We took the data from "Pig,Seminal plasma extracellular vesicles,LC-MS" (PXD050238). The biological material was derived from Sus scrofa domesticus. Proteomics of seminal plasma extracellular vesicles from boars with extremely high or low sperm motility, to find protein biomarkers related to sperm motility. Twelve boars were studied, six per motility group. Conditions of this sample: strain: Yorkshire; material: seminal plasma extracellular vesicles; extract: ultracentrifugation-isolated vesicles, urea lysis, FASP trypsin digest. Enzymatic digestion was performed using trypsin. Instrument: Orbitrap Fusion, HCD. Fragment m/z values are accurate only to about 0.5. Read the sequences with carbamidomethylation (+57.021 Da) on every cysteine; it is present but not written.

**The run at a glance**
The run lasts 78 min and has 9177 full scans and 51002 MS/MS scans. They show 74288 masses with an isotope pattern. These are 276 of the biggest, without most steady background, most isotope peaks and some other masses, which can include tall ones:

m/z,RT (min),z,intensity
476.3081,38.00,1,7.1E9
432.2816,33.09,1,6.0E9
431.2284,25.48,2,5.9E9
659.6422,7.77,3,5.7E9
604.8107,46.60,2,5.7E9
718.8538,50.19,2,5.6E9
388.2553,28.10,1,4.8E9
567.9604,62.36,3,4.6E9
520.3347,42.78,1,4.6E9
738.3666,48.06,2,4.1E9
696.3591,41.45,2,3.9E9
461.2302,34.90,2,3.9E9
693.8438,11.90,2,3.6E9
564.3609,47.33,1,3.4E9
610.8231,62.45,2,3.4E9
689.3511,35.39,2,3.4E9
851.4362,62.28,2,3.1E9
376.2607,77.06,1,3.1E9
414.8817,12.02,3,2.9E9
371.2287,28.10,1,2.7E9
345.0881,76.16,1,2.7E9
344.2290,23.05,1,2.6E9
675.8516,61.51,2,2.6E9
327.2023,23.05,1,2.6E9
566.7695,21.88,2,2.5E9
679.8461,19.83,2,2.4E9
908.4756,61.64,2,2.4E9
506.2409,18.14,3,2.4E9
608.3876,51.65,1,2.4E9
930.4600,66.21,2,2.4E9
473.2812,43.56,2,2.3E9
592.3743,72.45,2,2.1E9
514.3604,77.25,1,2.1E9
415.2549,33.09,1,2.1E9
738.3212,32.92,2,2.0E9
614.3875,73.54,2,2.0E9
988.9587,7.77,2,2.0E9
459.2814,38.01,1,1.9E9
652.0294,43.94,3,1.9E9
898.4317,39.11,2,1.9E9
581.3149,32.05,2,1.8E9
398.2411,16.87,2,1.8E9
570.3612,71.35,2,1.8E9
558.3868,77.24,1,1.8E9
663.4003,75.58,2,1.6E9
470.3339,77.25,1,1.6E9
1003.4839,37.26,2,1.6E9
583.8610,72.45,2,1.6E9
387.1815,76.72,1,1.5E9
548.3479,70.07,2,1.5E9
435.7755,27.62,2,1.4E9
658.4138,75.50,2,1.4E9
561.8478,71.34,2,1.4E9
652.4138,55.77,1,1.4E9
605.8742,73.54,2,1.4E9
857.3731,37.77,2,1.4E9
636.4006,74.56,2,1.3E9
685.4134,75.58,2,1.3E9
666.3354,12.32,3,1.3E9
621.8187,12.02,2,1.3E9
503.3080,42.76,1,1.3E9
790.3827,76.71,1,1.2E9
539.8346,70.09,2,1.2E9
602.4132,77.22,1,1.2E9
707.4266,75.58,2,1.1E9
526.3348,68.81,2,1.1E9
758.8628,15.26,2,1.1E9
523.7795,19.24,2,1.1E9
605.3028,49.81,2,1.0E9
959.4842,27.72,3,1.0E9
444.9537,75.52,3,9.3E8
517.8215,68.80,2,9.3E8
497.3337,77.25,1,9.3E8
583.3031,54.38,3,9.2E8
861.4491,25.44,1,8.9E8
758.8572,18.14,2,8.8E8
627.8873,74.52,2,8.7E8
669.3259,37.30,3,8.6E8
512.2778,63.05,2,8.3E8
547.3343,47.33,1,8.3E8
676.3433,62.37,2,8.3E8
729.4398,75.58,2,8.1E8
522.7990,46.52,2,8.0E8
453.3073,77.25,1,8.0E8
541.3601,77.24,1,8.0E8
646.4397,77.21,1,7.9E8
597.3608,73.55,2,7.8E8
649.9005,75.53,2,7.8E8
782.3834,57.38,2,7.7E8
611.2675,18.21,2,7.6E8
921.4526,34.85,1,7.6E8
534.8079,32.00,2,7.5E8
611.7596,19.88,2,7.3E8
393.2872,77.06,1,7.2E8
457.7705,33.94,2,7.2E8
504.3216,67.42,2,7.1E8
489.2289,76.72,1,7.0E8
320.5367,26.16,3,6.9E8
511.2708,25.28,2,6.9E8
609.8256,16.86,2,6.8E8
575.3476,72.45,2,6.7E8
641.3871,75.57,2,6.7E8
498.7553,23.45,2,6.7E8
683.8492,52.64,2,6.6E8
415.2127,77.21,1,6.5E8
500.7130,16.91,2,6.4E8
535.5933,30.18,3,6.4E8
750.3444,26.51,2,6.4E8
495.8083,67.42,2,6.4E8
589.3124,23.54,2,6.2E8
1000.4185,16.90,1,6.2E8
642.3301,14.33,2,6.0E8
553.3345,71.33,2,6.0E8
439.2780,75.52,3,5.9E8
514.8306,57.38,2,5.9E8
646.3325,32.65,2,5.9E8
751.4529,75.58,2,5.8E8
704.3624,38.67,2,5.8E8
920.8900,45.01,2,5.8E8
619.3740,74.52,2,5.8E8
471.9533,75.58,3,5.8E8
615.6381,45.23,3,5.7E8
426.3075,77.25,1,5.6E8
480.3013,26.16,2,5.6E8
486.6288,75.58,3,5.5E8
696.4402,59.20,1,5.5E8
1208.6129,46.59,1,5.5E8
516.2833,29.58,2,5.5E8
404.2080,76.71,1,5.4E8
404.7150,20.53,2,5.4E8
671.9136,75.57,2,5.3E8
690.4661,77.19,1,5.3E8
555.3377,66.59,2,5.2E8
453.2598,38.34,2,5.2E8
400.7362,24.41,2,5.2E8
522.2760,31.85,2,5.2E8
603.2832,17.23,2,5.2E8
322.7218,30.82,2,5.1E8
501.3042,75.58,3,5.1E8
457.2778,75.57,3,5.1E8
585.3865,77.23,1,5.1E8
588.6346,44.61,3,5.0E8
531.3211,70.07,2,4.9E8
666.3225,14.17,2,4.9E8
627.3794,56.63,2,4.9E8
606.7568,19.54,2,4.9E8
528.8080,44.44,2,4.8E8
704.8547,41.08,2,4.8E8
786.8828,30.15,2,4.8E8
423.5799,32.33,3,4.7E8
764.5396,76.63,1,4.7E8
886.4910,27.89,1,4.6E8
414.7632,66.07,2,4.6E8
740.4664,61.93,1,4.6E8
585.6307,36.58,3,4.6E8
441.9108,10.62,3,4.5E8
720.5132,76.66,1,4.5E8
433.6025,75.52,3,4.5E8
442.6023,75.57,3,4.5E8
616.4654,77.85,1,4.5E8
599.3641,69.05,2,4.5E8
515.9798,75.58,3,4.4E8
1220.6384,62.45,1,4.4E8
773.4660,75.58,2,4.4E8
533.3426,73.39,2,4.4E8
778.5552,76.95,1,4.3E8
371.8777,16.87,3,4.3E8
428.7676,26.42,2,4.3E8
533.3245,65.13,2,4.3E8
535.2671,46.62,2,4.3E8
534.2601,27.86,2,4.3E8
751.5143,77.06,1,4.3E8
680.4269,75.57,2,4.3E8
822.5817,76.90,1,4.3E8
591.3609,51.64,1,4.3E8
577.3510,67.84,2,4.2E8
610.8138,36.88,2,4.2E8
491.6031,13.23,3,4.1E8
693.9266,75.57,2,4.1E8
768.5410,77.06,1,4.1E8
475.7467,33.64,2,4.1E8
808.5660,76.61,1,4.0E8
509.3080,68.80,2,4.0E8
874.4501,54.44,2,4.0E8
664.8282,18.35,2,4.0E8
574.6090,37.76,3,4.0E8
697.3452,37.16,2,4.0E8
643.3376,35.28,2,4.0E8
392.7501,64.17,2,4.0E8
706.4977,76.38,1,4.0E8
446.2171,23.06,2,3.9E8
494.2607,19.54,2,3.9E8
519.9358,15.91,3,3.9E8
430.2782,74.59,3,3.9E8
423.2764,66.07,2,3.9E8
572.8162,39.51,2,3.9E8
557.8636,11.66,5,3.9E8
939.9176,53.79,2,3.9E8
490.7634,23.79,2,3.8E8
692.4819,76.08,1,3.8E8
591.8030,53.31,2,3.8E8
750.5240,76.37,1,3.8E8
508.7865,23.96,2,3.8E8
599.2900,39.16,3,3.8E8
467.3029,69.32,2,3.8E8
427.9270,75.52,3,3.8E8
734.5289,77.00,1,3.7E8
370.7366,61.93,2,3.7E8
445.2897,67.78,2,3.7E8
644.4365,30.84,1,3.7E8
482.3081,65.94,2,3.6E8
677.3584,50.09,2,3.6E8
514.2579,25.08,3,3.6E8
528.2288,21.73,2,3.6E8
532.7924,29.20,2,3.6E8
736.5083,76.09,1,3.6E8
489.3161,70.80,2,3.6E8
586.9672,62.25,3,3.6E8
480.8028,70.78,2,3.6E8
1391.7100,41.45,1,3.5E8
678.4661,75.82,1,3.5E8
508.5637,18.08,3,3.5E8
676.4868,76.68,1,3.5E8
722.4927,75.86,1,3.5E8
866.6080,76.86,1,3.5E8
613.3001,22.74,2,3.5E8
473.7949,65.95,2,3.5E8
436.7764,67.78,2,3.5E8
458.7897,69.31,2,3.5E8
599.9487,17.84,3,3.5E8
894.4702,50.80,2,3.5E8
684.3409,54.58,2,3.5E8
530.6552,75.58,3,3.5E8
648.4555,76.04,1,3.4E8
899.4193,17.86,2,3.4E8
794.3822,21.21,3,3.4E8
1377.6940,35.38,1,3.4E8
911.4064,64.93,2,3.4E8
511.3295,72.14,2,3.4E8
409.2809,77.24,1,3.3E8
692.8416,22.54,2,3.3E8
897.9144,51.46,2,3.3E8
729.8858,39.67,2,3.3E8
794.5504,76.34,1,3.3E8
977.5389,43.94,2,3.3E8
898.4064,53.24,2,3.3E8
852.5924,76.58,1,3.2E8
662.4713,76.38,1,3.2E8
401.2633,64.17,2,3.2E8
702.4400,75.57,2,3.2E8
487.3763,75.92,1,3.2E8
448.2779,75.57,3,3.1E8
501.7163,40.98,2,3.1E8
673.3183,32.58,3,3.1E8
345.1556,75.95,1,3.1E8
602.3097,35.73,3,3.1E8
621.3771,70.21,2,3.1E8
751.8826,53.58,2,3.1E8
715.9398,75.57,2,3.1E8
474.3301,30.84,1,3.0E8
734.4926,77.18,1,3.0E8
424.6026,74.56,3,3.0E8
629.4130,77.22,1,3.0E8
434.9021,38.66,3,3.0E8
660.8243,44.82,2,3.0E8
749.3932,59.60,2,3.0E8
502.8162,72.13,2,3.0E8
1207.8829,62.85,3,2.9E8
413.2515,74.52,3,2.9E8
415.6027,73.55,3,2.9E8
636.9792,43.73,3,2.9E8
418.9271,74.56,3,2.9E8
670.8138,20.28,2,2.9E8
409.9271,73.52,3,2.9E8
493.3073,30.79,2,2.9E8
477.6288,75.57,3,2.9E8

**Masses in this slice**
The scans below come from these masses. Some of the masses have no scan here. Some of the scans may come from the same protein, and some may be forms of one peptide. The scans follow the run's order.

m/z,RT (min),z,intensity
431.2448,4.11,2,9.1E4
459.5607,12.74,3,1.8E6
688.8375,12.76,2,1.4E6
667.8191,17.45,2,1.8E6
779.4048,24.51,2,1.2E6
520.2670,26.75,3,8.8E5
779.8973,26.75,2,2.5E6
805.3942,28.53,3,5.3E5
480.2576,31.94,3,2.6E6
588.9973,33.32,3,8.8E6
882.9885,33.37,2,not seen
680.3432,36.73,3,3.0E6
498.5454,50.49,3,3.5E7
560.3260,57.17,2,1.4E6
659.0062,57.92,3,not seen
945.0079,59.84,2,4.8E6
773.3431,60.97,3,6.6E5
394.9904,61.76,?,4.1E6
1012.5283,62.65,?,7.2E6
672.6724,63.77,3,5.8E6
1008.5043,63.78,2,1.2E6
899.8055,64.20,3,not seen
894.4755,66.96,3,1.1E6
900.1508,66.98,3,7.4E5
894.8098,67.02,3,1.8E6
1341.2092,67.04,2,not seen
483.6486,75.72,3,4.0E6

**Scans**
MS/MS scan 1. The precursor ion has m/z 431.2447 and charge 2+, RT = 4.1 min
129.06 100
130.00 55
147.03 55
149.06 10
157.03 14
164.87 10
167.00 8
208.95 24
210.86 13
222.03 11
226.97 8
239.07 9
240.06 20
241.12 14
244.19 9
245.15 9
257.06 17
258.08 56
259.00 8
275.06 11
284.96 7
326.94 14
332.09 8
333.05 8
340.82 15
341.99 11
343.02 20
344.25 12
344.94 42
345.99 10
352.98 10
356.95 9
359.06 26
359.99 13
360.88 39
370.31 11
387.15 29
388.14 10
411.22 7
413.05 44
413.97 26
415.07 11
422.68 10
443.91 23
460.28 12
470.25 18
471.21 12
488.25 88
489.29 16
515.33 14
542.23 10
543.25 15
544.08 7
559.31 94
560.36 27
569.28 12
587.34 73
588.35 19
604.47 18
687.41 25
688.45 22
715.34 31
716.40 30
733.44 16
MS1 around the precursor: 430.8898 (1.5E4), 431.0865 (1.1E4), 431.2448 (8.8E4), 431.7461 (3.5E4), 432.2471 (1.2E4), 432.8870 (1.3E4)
Ion assignments:
* 129.06 = a1
* 147.03 = y1
* 240.06 = b2-H2O
* 258.08 = b2
* 275.06 = y2
* 387.15 = b3
* 388.14 = b3 13C
* 470.25 = b4-H2O
* 488.25 = b4
* 489.29 = b4 13C
* 569.28 = b5-H2O
* 587.34 = b5
* 588.35 = b5 13C
* 715.34 = b6
Best candidate: RTETVQK
Probability correct: 99%

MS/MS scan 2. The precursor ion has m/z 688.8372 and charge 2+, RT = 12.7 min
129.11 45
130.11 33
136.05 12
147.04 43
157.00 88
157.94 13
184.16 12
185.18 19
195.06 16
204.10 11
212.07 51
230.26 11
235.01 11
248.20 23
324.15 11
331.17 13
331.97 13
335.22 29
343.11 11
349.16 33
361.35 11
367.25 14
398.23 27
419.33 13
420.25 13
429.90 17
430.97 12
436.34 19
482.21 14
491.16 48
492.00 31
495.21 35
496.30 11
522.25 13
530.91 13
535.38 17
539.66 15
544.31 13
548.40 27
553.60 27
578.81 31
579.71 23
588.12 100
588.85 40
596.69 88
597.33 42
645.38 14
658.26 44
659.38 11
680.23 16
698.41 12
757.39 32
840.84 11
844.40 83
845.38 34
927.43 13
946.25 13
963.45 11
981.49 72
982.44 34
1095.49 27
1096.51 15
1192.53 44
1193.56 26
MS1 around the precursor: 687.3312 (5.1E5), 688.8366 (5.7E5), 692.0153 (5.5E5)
Ion assignments:
* 129.11 = y1-H2O
* 136.05 = imm. Y
* 147.04 = y1
* 157.00 = a2
* 185.18 = b2
* 248.20 = y2
* 335.22 = y3
* 491.16 = y8^2
* 495.21 = y4
* 496.30 = y4 13C
* 548.40 = y9^2
* 596.69 = y10^2
* 658.26 = y5
* 659.38 = y5 13C
* 757.39 = y6
* 844.40 = y7
* 845.38 = y7 13C
* 963.45 = y8-H2O
* 981.49 = y8
* 982.44 = y8 13C
* 1095.49 = y9
* 1096.51 = y9 13C
* 1192.53 = y10
* 1193.56 = y10 13C
Best candidate: ALPNHSVYCSTK
Probability correct: 99%

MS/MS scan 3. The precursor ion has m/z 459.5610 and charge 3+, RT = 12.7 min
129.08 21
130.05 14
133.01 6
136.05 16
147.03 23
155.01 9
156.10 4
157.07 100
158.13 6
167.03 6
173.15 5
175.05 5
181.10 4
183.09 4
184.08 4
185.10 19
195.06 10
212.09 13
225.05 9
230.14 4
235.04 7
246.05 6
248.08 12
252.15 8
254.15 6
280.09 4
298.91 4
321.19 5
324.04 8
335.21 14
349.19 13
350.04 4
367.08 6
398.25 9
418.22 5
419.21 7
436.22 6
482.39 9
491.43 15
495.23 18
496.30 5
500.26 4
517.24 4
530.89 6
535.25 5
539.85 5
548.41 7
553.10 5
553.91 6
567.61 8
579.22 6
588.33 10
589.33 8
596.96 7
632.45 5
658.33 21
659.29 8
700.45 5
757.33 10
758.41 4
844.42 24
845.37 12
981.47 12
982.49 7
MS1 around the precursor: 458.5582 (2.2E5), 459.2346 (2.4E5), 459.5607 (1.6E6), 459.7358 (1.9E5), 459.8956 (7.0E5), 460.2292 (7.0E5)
The same neutral mass as scan 2, at another charge and at about the same time. The peaks in common include that scan's y4, y5, y6, y7, y8, y8^2, y9^2 and y10^2.
Ion assignments:
* 129.08 = y1-H2O
* 136.05 = imm. Y
* 147.03 = y1
* 157.07 = a2
* 185.10 = b2
* 230.14 = y2-H2O
* 248.08 = y2
* 254.15 = a3
* 335.21 = y3
* 398.25 = y10^3
* 482.39 = y8-H2O^2
* 491.43 = y8^2
* 495.23 = y4
* 496.30 = y4 13C
* 548.41 = y9^2
* 596.96 = y10^2
* 658.33 = y5
* 659.29 = y5 13C
* 757.33 = y6
* 758.41 = y6 13C
* 844.42 = y7
* 845.37 = y7 13C
* 981.47 = y8
* 982.49 = y8 13C
Best candidate: ALPNHSVYCSTK
Probability correct: 99%

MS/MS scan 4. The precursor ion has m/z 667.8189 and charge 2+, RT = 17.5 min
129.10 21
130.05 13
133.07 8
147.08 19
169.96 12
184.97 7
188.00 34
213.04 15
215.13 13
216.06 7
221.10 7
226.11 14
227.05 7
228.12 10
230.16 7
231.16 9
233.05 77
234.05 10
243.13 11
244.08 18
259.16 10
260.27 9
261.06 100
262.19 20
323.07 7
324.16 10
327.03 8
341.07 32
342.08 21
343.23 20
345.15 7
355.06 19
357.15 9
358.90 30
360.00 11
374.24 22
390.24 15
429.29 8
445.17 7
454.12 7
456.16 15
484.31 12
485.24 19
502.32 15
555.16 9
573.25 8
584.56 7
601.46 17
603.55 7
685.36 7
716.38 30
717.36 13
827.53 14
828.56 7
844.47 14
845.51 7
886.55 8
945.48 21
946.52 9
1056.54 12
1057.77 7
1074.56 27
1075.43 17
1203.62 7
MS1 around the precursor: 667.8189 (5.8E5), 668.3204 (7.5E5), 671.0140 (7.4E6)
Ion assignments:
* 129.10 = y1-H2O
* 147.08 = y1
* 233.05 = a2
* 243.13 = b2-H2O or y2-H2O
* 244.08 = y2-NH3 or b2-NH3
* 261.06 = b2 or y2
* 357.15 = y3-NH3
* 358.90 = y6^2
* 374.24 = y3
* 390.24 = b3
* 484.31 = y4-H2O
* 485.24 = y4-NH3
* 502.32 = y4
* 601.46 = y5
* 716.38 = y6
* 717.36 = y6 13C
* 844.47 = y7
* 845.51 = y7 13C
* 945.48 = y8
* 946.52 = y8 13C
* 1056.54 = y9-H2O or b9-H2O
* 1074.56 = y9
* 1075.43 = y9 13C
* 1203.62 = y10
Best candidate: MEETQN(+0.98)VQLNK
Probability correct: 98%

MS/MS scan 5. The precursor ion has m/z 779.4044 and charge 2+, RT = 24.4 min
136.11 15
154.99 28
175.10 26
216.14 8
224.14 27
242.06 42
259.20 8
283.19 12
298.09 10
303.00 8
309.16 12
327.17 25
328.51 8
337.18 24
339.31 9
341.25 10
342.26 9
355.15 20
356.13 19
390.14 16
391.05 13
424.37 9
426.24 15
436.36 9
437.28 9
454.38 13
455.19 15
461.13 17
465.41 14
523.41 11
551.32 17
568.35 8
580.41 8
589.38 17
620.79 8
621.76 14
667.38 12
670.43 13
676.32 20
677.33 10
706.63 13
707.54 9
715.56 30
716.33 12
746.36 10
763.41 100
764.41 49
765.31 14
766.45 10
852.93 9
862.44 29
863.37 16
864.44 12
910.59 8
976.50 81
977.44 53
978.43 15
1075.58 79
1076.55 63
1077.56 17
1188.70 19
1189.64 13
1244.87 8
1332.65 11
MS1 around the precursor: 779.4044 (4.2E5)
Ion assignments:
* 175.10 = y1
* 283.19 = b4
* 390.14 = y3
* 455.19 = a6
* 461.13 = y4
* 589.38 = y5
* 676.32 = y6
* 677.33 = y6 13C
* 715.56 = y14^2
* 746.36 = y7-NH3
* 763.41 = y7
* 764.41 = y7 13C
* 862.44 = y8
* 863.37 = y8 13C
* 976.50 = y9
* 977.44 = y9 13C
* 1075.58 = y10
* 1076.55 = y10 13C
* 1188.70 = y11
* 1189.64 = y11 13C
* 1332.65 = y13
Best candidate: GAPGSIVNVSSQASQR
Probability correct: 99%

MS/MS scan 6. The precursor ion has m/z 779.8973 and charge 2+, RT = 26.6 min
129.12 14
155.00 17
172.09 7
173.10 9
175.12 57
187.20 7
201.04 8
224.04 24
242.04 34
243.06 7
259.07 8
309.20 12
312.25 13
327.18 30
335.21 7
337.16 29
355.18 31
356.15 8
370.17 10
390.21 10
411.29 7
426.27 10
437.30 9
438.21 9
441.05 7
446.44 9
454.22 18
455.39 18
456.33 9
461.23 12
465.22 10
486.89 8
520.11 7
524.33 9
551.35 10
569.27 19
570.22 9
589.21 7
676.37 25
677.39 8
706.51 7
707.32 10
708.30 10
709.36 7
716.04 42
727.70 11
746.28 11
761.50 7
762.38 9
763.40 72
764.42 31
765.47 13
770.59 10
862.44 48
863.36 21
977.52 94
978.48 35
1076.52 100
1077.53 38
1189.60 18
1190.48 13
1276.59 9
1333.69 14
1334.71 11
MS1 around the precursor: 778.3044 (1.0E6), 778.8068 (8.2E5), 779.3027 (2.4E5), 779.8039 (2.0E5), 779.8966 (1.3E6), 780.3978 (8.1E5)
Relative to scan 5, the neutral mass is about 0.99 Da heavier. The peaks in common include that scan's y1, y3, y4, y5, y6, y7, y8 and y14^2.
Ion assignments:
* 129.12 = b2
* 175.12 = y1
* 370.17 = b5
* 390.21 = y3
* 461.23 = y4
* 465.22 = b6-H2O
* 589.21 = y5
* 676.37 = y6
* 677.39 = y6 13C
* 716.04 = y14^2
* 746.28 = y7-NH3
* 763.40 = y7
* 764.42 = y7 13C
* 862.44 = y8
* 863.36 = y8 13C
* 977.52 = y9
* 978.48 = y9 13C
* 1076.52 = y10
* 1077.53 = y10 13C
* 1189.60 = y11
* 1190.48 = y11 13C
* 1276.59 = y12
* 1333.69 = y13
* 1334.71 = y13 13C
Best candidate: GAPGSIVN(+0.98)VSSQASQR
Probability correct: 98%

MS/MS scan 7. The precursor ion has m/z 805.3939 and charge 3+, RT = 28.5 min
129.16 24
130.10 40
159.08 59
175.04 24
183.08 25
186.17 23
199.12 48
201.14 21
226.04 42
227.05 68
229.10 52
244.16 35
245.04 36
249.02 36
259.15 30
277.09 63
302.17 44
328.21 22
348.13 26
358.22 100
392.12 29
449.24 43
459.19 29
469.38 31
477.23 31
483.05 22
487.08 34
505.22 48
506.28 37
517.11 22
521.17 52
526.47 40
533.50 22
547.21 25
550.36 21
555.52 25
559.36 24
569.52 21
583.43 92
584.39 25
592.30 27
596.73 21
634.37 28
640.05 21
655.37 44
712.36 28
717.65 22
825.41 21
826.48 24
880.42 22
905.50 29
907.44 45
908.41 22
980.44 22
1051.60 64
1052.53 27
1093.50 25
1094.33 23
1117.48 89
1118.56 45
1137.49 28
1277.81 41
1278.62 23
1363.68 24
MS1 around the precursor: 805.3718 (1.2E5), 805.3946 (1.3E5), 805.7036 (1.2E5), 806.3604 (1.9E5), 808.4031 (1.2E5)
Ion assignments:
* 244.16 = b2
* 328.21 = b6^2
* 526.47 = b5 or y9^2
* 569.52 = b10^2
* 583.43 = y5
* 584.39 = y5 13C
* 655.37 = b6
* 712.36 = y6
* 825.41 = y7
* 880.42 = b8 or y15^2
* 1051.60 = y9
* 1052.53 = y9 13C
* 1137.49 = b10
* 1277.81 = y11
* 1278.62 = y11 13C
* 1363.68 = b12
Best candidate: SRPGQEPQQEPEPELEPPVDR
Probability correct: 99%

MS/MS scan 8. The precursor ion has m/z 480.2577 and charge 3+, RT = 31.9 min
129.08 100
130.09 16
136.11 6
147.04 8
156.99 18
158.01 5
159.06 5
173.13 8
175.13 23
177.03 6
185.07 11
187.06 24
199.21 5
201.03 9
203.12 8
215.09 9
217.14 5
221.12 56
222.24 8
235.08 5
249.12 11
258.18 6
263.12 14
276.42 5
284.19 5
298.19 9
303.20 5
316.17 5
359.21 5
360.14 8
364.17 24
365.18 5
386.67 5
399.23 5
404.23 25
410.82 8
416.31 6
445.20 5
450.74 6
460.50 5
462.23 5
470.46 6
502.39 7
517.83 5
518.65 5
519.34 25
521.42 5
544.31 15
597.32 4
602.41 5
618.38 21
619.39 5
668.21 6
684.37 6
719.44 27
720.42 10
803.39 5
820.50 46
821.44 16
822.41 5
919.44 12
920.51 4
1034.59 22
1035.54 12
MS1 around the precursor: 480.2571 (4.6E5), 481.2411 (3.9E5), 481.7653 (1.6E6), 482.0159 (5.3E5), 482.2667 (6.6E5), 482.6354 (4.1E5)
Ion assignments:
* 129.08 = a2
* 156.99 = b2 or y1-H2O
* 175.13 = y1
* 203.12 = b4^2 or y3^2
* 258.18 = b3
* 303.20 = y2
* 360.14 = y6^2
* 404.23 = y3
* 410.82 = y7^2
* 460.50 = y8^2
* 517.83 = y9^2
* 519.34 = y4
* 618.38 = y5
* 719.44 = y6
* 820.50 = y7
* 919.44 = y8
* 1034.59 = y9
Best candidate: GVTFN(+0.98)VTTVDTKR
Probability correct: 95%

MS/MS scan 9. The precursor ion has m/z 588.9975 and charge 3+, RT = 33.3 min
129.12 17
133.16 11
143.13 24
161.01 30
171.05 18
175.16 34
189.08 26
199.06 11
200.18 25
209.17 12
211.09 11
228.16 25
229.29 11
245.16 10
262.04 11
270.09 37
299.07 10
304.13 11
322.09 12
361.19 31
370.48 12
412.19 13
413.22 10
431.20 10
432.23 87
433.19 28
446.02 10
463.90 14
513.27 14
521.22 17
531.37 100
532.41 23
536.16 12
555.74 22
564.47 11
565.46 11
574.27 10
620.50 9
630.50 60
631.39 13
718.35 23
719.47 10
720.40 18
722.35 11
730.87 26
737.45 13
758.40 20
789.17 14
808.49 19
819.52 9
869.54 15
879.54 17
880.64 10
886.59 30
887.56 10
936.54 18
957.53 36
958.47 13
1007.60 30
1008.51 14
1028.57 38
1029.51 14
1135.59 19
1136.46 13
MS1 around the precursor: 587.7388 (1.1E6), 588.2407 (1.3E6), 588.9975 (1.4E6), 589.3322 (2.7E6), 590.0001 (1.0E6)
Ion assignments:
* 175.16 = y1
* 189.08 = b2
* 245.16 = y2-NH3
* 262.04 = y2
* 270.09 = b3-H2O
* 361.19 = y3
* 432.23 = y4
* 433.19 = y4 13C
* 531.37 = y5
* 532.41 = y5 13C
* 630.50 = y6
* 631.39 = y6 13C
* 720.40 = b7-NH3
* 737.45 = b7
* 758.40 = y7
* 789.17 = y16^2
* 808.49 = b8
* 869.54 = y9-NH3
* 879.54 = b9
* 880.64 = b9 13C
* 886.59 = y9
* 887.56 = y9 13C
* 936.54 = b10
* 957.53 = y10
* 958.47 = y10 13C
* 1007.60 = b11
* 1008.51 = b11 13C
* 1028.57 = y11
* 1029.51 = y11 13C
* 1135.59 = b12
* 1136.46 = b12 13C
Best candidate: STVQALHAAGAQVVAVSR
Probability correct: 99%

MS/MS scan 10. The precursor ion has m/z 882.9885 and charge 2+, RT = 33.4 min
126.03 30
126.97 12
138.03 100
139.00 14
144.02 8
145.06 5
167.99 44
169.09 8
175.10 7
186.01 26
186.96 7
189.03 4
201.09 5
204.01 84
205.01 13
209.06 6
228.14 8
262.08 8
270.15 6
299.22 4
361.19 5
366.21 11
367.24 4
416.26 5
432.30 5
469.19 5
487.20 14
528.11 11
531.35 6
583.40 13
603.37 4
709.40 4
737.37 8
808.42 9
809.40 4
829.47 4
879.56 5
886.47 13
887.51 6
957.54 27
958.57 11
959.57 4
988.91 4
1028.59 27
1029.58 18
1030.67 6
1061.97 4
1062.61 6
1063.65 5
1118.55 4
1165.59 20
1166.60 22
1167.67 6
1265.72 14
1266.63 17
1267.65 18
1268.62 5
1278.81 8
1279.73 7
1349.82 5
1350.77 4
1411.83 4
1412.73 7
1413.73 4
Same neutral mass as scan 9, at another charge and at about the same time. The peaks in common include scan 9's y1, y2, y3, y4, y5, y9, y10 and y11.
Ion assignments:
* 175.10 = y1
* 189.03 = b2
* 262.08 = y2
* 270.15 = b3-H2O
* 361.19 = y3
* 416.26 = b4
* 432.30 = y4
* 469.19 = b5-H2O
* 487.20 = b5
* 531.35 = y5
* 583.40 = y12^2 or b6-NH3
* 709.40 = a7
* 737.37 = b7
* 808.42 = b8
* 809.40 = b8 13C
* 829.47 = y8
* 879.56 = b9
* 886.47 = y9
* 887.51 = y9 13C
* 957.54 = y10
* 958.57 = y10 13C
* 1028.59 = y11
* 1029.58 = y11 13C
* 1118.55 = b12-NH3
* 1165.59 = y12
* 1278.81 = y13
* 1279.73 = y13 13C
* 1349.82 = y14
* 1350.77 = y14 13C
Best candidate: STVQALHAAGAQVVAVSR
Probability correct: 99%

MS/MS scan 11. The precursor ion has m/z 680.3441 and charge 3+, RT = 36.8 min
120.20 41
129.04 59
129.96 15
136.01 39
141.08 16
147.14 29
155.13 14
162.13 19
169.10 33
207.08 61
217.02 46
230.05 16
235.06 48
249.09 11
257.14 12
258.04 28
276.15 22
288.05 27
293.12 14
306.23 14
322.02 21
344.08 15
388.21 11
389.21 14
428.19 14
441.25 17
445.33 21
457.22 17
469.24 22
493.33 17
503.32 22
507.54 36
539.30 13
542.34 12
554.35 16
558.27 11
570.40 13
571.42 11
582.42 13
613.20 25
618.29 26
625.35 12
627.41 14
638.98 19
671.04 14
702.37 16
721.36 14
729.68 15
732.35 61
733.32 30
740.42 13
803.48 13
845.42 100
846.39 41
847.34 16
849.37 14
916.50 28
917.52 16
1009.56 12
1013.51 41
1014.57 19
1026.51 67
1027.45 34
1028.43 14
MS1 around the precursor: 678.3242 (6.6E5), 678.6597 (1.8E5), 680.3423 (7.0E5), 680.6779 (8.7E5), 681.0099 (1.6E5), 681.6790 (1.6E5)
Ion assignments:
* 120.20 = imm. F
* 129.04 = y1-H2O
* 136.01 = imm. Y
* 147.14 = y1
* 207.08 = a2
* 235.06 = b2
* 276.15 = y2
* 306.23 = b3
* 389.21 = y3
* 441.25 = a4
* 469.24 = b4
* 503.32 = y4
* 507.54 = y9^2
* 582.42 = b5
* 618.29 = y5
* 702.37 = b13-H2O^2
* 729.68 = y13^2
* 732.35 = y6
* 733.32 = y6 13C
* 845.42 = y7
* 846.39 = y7 13C
* 916.50 = y8
* 917.52 = y8 13C
* 1013.51 = y9
* 1014.57 = y9 13C
* 1026.51 = b9
* 1027.45 = b9 13C
Best candidate: FSAYIKNSN(+0.98)PALNDNLEK
Probability correct: 60%
Not ruled out: FSAYIKN(+0.98)SNPALNDNLEK (35%)

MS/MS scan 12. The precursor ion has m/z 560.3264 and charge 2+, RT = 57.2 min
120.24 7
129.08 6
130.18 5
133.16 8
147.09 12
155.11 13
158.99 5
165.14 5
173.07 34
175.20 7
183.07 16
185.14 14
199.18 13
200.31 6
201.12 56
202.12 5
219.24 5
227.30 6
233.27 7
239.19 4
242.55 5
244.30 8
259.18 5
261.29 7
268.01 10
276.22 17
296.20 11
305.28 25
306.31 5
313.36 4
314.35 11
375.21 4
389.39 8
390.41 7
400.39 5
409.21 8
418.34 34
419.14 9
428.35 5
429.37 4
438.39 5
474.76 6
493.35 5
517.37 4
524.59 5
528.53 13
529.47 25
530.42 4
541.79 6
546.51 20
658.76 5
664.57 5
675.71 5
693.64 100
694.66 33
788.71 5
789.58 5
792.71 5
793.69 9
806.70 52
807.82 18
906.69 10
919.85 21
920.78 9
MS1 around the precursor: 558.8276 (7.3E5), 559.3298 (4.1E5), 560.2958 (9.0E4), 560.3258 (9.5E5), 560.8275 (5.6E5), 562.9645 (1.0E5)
Ion assignments:
* 120.24 = imm. F
* 147.09 = y1
* 173.07 = a2
* 183.07 = b2-H2O
* 201.12 = b2
* 296.20 = b3-H2O
* 305.28 = y3
* 314.35 = b3
* 400.39 = y4-H2O
* 418.34 = y4
* 528.53 = y5-H2O
* 529.47 = y5-NH3
* 530.42 = y5-NH3 13C
* 546.51 = y5
* 693.64 = y6
* 694.66 = y6 13C
* 788.71 = y7-H2O
* 789.58 = y7-NH3
* 806.70 = y7
* 807.82 = y7 13C
* 919.85 = y8
* 920.78 = y8 13C
Best candidate: EALLFQLGTK
Probability correct: 99%

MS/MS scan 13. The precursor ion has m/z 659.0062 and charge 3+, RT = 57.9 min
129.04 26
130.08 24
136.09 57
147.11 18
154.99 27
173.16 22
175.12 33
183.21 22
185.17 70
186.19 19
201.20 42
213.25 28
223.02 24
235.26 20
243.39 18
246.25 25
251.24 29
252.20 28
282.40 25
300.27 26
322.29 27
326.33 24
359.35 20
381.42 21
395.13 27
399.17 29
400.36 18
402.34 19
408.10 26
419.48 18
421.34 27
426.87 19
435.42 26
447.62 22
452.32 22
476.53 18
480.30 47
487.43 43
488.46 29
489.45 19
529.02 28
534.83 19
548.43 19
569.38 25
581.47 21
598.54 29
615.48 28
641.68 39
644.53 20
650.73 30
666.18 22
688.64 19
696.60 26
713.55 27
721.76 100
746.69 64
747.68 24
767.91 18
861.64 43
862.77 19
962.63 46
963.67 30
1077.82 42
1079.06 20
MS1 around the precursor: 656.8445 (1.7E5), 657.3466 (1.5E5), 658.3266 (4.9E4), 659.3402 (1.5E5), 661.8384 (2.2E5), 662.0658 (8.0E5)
Ion assignments:
* 136.09 = imm. Y
* 175.12 = y1
* 185.17 = a2
* 213.25 = b2
* 246.25 = y2
* 282.40 = b3-H2O
* 300.27 = b3
* 359.35 = y3
* 487.43 = y4
* 598.54 = y5-NH3
* 615.48 = y5
* 644.53 = y11^2
* 688.64 = b7
* 721.76 = y13^2
* 746.69 = y6
* 747.68 = y6 13C
* 861.64 = y7
* 862.77 = y7 13C
* 962.63 = y8
* 963.67 = y8 13C
* 1077.82 = y9
Best candidate: VLSYAPGPLDTDMQQIAR
Probability correct: 99%

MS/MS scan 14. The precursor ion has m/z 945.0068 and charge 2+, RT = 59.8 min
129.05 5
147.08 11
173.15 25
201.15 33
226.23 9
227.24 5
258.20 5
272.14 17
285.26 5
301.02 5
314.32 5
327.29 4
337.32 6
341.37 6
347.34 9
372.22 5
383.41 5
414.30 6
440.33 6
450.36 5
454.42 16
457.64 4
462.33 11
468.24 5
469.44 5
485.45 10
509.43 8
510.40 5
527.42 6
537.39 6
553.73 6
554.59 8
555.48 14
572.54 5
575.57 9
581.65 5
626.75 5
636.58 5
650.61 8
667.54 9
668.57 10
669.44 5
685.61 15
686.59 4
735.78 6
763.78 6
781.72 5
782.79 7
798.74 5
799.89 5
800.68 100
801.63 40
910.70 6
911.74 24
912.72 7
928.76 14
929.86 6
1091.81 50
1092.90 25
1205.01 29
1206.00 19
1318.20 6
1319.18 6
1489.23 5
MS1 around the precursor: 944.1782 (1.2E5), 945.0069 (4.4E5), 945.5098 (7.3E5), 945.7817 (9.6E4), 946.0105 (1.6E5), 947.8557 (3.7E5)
Ion assignments:
* 147.08 = y1
* 173.15 = a2
* 201.15 = b2
* 272.14 = b3
* 347.34 = y3
* 383.41 = b4-H2O
* 440.33 = b5-H2O
* 462.33 = y4
* 554.59 = b6-H2O
* 555.48 = b6-NH3
* 572.54 = b6
* 575.57 = y5
* 667.54 = b7-H2O
* 668.57 = b7-NH3
* 669.44 = b7-NH3 13C
* 685.61 = b7
* 781.72 = b8-NH3
* 782.79 = y7-H2O
* 798.74 = b8
* 800.68 = y7
* 801.63 = y7 13C
* 910.70 = y8-H2O
* 911.74 = y8-NH3
* 912.72 = y8-NH3 13C
* 928.76 = y8
* 929.86 = y8 13C
* 1091.81 = y9
* 1092.90 = y9 13C
* 1205.01 = y10
* 1206.00 = y10 13C
Best candidate: SLAEGNLLYQPQLDSLK
Probability correct: 99%

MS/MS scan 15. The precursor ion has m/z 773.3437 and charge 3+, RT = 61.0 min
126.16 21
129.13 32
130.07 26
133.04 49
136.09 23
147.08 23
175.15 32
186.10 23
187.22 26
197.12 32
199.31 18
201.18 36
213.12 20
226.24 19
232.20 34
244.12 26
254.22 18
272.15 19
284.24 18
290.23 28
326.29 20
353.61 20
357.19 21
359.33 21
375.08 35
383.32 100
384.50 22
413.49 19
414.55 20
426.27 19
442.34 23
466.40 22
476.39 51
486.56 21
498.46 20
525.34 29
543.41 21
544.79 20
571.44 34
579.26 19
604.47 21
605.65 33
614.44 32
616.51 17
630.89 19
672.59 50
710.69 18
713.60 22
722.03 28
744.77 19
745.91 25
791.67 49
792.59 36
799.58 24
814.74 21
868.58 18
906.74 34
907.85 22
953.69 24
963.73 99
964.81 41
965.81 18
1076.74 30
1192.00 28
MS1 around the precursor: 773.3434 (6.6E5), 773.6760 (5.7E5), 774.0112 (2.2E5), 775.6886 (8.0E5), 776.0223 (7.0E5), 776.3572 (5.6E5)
Ion assignments:
* 175.15 = y1
* 290.23 = b2
* 359.33 = a3
* 476.39 = y4
* 543.41 = b5
* 605.65 = y5
* 672.59 = b6
* 791.67 = y6
* 868.58 = b8
* 906.74 = y7
* 907.85 = y7 13C
* 963.73 = y8
* 964.81 = y8 13C
* 1076.74 = y9
* 1192.00 = y10
Best candidate: ECPGVEPVCVDLGDWEATER
Probability correct: 99%

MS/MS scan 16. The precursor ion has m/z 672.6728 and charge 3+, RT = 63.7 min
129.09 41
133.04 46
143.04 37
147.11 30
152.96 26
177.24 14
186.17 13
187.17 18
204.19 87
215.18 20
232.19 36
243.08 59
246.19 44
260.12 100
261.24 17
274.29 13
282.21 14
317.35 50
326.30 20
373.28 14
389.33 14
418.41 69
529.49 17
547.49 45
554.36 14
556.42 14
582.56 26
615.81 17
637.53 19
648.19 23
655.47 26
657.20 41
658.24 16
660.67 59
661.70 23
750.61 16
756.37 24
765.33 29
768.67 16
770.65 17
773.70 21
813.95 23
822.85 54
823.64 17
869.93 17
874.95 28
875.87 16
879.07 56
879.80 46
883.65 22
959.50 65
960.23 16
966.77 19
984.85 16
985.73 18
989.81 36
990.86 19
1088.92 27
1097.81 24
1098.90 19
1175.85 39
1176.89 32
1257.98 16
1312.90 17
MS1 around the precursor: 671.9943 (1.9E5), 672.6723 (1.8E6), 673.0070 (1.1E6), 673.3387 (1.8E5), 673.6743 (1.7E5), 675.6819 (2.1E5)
Ion assignments:
* 147.11 = y1
* 204.19 = y2
* 232.19 = a2
* 260.12 = b2
* 274.29 = y5^2
* 317.35 = y3
* 373.28 = b3
* 418.41 = y4
* 529.49 = y5-H2O
* 547.49 = y5
* 648.19 = y12-H2O^2
* 657.20 = y12^2
* 660.67 = y6
* 661.70 = y6 13C
* 765.33 = y14^2
* 773.70 = y7
* 822.85 = y15^2
* 879.07 = y16^2
* 989.81 = y9
* 990.86 = y9 13C
* 1088.92 = y10
* 1175.85 = y11
* 1176.89 = y11 13C
* 1312.90 = y12
Best candidate: VCIDSEHSVDTLLETLGK
Probability correct: 99%

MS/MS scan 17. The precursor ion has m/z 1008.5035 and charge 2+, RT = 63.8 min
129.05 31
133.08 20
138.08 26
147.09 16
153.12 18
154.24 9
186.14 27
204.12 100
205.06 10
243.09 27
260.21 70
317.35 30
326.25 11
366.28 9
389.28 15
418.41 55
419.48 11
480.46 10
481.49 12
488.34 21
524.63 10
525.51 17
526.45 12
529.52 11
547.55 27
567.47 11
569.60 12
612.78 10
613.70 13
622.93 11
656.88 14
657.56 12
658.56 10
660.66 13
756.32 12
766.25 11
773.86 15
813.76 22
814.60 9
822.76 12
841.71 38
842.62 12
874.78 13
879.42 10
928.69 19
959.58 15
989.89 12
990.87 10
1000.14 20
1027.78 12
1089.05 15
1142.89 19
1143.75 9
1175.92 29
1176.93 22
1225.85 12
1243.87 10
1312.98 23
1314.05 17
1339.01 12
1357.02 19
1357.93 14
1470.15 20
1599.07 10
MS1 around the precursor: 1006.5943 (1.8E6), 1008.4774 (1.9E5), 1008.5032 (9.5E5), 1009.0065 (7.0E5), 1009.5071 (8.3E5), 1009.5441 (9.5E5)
Same neutral mass as scan 16, in a different charge state and at about the same time. Shared peaks include scan 16's y6, y7, y9, y10, y11, y12, y15^2 and y16^2.
Ion assignments:
* 204.12 = y2
* 260.21 = b2
* 317.35 = y3
* 418.41 = y4
* 419.48 = y4 13C
* 488.34 = b4
* 529.52 = y5-H2O
* 547.55 = y5
* 660.66 = y6
* 773.86 = y7
* 813.76 = y15-H2O^2 or a7
* 822.76 = y15^2
* 841.71 = b7
* 842.62 = b7 13C
* 874.78 = y8
* 879.42 = y16^2
* 928.69 = b8
* 989.89 = y9
* 1027.78 = b9
* 1089.05 = y10
* 1142.89 = b10
* 1143.75 = b10 13C
* 1175.92 = y11
* 1176.93 = y11 13C
* 1225.85 = b11-H2O
* 1243.87 = b11
* 1312.98 = y12
* 1314.05 = y12 13C
* 1357.02 = b12
* 1357.93 = b12 13C
* 1599.07 = b14
Best candidate: VCIDSEHSVDTLLETLGK
Probability correct: 99%

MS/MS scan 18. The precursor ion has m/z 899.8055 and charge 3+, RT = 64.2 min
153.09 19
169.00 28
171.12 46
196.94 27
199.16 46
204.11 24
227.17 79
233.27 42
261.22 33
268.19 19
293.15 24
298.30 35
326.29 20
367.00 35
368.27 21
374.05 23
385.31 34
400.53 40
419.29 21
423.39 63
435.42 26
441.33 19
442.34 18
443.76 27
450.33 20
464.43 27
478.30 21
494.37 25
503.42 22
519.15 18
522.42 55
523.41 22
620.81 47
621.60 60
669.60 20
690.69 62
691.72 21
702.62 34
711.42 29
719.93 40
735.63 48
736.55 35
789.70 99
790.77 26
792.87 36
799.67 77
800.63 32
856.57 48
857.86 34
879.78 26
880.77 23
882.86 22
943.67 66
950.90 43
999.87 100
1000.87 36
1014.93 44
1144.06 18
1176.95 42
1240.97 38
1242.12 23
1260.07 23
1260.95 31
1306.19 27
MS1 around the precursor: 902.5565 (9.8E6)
Ion assignments:
* 298.30 = a3
* 326.29 = b3
* 400.53 = y7^2
* 419.29 = y3
* 423.39 = b4
* 522.42 = b5
* 523.41 = b5 13C
* 690.69 = b7
* 691.72 = b7 13C
* 702.62 = y6
* 719.93 = y14^2
* 789.70 = b8
* 790.77 = b8 13C
* 799.67 = y7
* 800.63 = y7 13C
* 856.57 = y8
* 943.67 = y9
* 999.87 = b10
* 1000.87 = b10 13C
* 1014.93 = y10
* 1240.97 = y12
* 1242.12 = y12 13C
* 1260.07 = b12
Best candidate: VPEPVPAVPLPYPTPEASGPPSVM(+15.99)PR
Probability correct: 99%

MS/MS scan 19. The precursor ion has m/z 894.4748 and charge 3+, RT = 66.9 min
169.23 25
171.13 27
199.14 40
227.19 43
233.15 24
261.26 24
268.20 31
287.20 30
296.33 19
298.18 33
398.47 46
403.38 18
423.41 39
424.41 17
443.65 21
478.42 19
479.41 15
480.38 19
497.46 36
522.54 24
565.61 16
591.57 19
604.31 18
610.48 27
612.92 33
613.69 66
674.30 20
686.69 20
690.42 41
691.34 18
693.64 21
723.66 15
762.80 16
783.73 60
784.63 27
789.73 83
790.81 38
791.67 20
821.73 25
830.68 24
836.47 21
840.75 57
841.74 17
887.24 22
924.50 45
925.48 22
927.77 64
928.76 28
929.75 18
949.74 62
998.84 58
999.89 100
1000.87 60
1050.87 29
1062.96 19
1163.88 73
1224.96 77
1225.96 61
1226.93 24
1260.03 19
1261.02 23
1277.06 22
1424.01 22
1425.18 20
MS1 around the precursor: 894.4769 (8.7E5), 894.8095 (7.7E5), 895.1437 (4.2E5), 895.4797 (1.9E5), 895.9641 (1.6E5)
Against scan 18, the neutral mass is about 15.99 Da lighter. The peaks in common include that scan's b4, b5, b8, b10 and b12. Moved by the same mass: that scan's y3 to 403.38, y6 to 686.69, y7 to 783.73, y8 to 840.75, y9 to 927.77.
Ion assignments:
* 403.38 = y3
* 423.41 = b4
* 522.54 = b5
* 686.69 = y6
* 783.73 = y7
* 784.63 = y7 13C
* 789.73 = b8
* 790.81 = b8 13C
* 840.75 = y8
* 841.74 = y8 13C
* 927.77 = y9
* 928.76 = y9 13C
* 998.84 = y10 or b20^2
* 999.89 = b10
* 1000.87 = b10 13C
* 1224.96 = y12
* 1225.96 = y12 13C
* 1260.03 = b12
Best candidate: VPEPVPAVPLPYPTPEASGPPSVMPR
Probability correct: 99%

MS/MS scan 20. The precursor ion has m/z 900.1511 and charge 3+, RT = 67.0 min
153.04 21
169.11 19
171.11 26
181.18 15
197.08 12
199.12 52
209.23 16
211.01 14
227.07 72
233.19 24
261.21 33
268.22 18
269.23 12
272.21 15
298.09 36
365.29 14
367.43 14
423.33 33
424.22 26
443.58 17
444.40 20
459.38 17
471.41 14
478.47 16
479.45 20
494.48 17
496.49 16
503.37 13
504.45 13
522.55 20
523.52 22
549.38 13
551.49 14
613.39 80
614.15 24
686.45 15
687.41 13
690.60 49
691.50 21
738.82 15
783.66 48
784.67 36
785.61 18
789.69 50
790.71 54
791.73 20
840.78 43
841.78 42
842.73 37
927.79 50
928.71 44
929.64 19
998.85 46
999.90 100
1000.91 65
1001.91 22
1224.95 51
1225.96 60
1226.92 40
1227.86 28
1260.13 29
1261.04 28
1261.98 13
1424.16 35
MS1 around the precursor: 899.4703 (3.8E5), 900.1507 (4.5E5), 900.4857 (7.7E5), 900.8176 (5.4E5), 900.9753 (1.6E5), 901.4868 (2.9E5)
Ion assignments: none made
Best candidate: not identified

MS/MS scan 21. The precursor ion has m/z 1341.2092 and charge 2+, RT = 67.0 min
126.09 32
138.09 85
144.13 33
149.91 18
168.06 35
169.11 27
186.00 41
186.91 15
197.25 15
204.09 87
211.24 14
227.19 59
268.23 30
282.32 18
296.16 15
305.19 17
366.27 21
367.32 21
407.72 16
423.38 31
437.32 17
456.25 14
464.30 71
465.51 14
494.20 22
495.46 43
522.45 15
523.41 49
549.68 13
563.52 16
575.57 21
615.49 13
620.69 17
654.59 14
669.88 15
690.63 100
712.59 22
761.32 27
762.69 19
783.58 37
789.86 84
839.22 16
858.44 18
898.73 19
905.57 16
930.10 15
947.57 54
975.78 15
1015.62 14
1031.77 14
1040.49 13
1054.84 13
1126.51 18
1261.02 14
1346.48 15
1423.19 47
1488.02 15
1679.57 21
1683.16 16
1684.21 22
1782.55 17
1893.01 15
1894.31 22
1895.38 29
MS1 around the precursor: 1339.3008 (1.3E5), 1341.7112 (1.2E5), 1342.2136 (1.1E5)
Same neutral mass as scan 19, at another charge and at about the same time. Recurring here: that scan's b4, b5, b8 and y7.
Ion assignments:
* 197.25 = b2
* 423.38 = b4
* 522.45 = b5
* 654.59 = y13-H2O^2
* 690.63 = b7
* 783.58 = y7
* 789.86 = b8
* 898.73 = y17^2
* 1423.19 = y14
* 1683.16 = y16
* 1684.21 = b16
* 1893.01 = y18
Best candidate: VPEPVPAVPLPYPTPEASGPPSVMPR
Probability correct: 90%

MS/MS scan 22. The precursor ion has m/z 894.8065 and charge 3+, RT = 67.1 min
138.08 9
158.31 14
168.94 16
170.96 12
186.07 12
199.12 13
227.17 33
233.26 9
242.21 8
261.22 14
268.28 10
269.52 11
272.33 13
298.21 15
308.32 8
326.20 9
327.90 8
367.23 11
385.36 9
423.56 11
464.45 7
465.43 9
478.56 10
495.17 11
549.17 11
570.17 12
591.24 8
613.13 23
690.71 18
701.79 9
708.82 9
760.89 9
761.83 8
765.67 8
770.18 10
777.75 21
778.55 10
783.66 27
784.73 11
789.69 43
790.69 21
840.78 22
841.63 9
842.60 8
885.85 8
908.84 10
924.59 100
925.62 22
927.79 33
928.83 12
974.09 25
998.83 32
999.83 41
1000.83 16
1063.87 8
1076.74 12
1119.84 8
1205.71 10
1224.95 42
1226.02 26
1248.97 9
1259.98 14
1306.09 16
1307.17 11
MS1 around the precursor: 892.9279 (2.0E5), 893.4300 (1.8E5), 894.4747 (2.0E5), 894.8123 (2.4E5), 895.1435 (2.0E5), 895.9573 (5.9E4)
Ion assignments:
* 272.33 = y2
* 423.56 = b4
* 464.45 = y9^2
* 613.13 = y12^2
* 690.71 = b7
* 765.67 = y7-H2O
* 783.66 = y7
* 784.73 = y7 13C
* 789.69 = b8
* 790.69 = b8 13C
* 840.78 = y8
* 841.63 = y8 13C
* 927.79 = y9
* 928.83 = y9 13C
* 998.83 = y10 or b20^2
* 999.83 = b10
* 1000.83 = b10 13C
* 1224.95 = y12
* 1226.02 = y12 13C
* 1259.98 = b12
Best candidate: VPEPVPAVPLPYPTPEASGPPSVMPR selected as M+1
Probability correct: 90%

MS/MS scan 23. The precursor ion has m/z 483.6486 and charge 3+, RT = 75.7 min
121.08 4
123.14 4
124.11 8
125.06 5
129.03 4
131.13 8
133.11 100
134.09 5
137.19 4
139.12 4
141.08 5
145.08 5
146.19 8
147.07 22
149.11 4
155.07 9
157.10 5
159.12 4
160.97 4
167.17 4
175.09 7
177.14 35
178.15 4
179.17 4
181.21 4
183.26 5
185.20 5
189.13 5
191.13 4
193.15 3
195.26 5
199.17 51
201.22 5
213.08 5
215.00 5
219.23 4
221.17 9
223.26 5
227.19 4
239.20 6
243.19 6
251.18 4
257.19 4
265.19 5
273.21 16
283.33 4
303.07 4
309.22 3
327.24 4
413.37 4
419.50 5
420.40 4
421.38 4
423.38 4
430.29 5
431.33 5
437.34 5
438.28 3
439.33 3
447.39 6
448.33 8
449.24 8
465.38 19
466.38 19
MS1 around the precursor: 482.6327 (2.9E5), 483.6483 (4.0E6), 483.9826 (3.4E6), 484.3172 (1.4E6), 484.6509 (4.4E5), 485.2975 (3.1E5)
Ion assignments: none made
Best candidate: unassigned

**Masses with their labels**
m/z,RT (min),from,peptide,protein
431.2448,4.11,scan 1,RTETVQK,CLIC1
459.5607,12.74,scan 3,ALPNHSVYCSTK,L-xylulose reductase (A0A8D0N5T7)
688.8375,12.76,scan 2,ALPNHSVYCSTK,L-xylulose reductase (A0A8D0N5T7)
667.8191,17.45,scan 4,MEETQN(+0.98)VQLNK,VPS37B subunit of ESCRT-I (A0A8D1PMR1)
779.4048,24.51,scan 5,GAPGSIVNVSSQASQR,L-xylulose reductase (A0A8D0N5T7)
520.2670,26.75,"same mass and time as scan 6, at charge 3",GAPGSIVN(+0.98)VSSQASQR,L-xylulose reductase (A0A8D0N5T7)
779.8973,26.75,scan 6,GAPGSIVN(+0.98)VSSQASQR,L-xylulose reductase (A0A8D0N5T7)
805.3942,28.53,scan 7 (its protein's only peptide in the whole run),SRPGQEPQQEPEPELEPPVDR,ASPSCR1 (rests on one peptide)
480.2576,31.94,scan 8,GVTFN(+0.98)VTTVDTKR,CLIC1
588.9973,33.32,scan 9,STVQALHAAGAQVVAVSR,L-xylulose reductase (A0A8D0N5T7)
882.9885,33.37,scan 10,STVQALHAAGAQVVAVSR,L-xylulose reductase (A0A8D0N5T7)
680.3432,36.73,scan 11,FSAYIKNSN(+0.98)PALNDNLEK (site uncertain),CLIC1
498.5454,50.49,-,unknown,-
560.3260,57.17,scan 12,EALLFQLGTK,CYB561
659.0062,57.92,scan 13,VLSYAPGPLDTDMQQIAR,SPR
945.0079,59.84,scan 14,SLAEGNLLYQPQLDSLK,VPS37B subunit of ESCRT-I (A0A8D1PMR1)
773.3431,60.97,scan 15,ECPGVEPVCVDLGDWEATER,L-xylulose reductase (A0A8D0N5T7)
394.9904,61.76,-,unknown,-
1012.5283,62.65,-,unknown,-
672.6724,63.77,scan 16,VCIDSEHSVDTLLETLGK,ATOX1
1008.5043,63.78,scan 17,VCIDSEHSVDTLLETLGK,ATOX1
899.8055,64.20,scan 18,VPEPVPAVPLPYPTPEASGPPSVM(+15.99)PR,VPS37B subunit of ESCRT-I (A0A8D1PMR1)
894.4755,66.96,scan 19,VPEPVPAVPLPYPTPEASGPPSVMPR,VPS37B subunit of ESCRT-I (A0A8D1PMR1)
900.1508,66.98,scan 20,unknown,-
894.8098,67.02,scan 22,VPEPVPAVPLPYPTPEASGPPSVMPR selected as M+1,VPS37B subunit of ESCRT-I (A0A8D1PMR1)
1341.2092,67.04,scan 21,VPEPVPAVPLPYPTPEASGPPSVMPR,VPS37B subunit of ESCRT-I (A0A8D1PMR1)
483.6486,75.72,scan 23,unknown,-

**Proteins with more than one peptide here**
- Scans 1, 8 and 11: 3 peptides of Chloride intracellular channel protein (CLIC1, A0A0B8S0A2). These scans cover residues 38-57 and 114-131 of its 241 residues.
- Scans 2, 3, 5, 6, 9, 10 and 15: 4 peptides of L-xylulose reductase (A0A8D0N5T7). These scans cover residues 22-39, 50-69 and 126-153 of its 269 residues.
- Scans 4, 14, 18, 19, 21 and 22: 3 peptides of VPS37B subunit of ESCRT-I (A0A8D1PMR1). These scans cover residues 80-90, 99-115 and 227-252 of its 331 residues.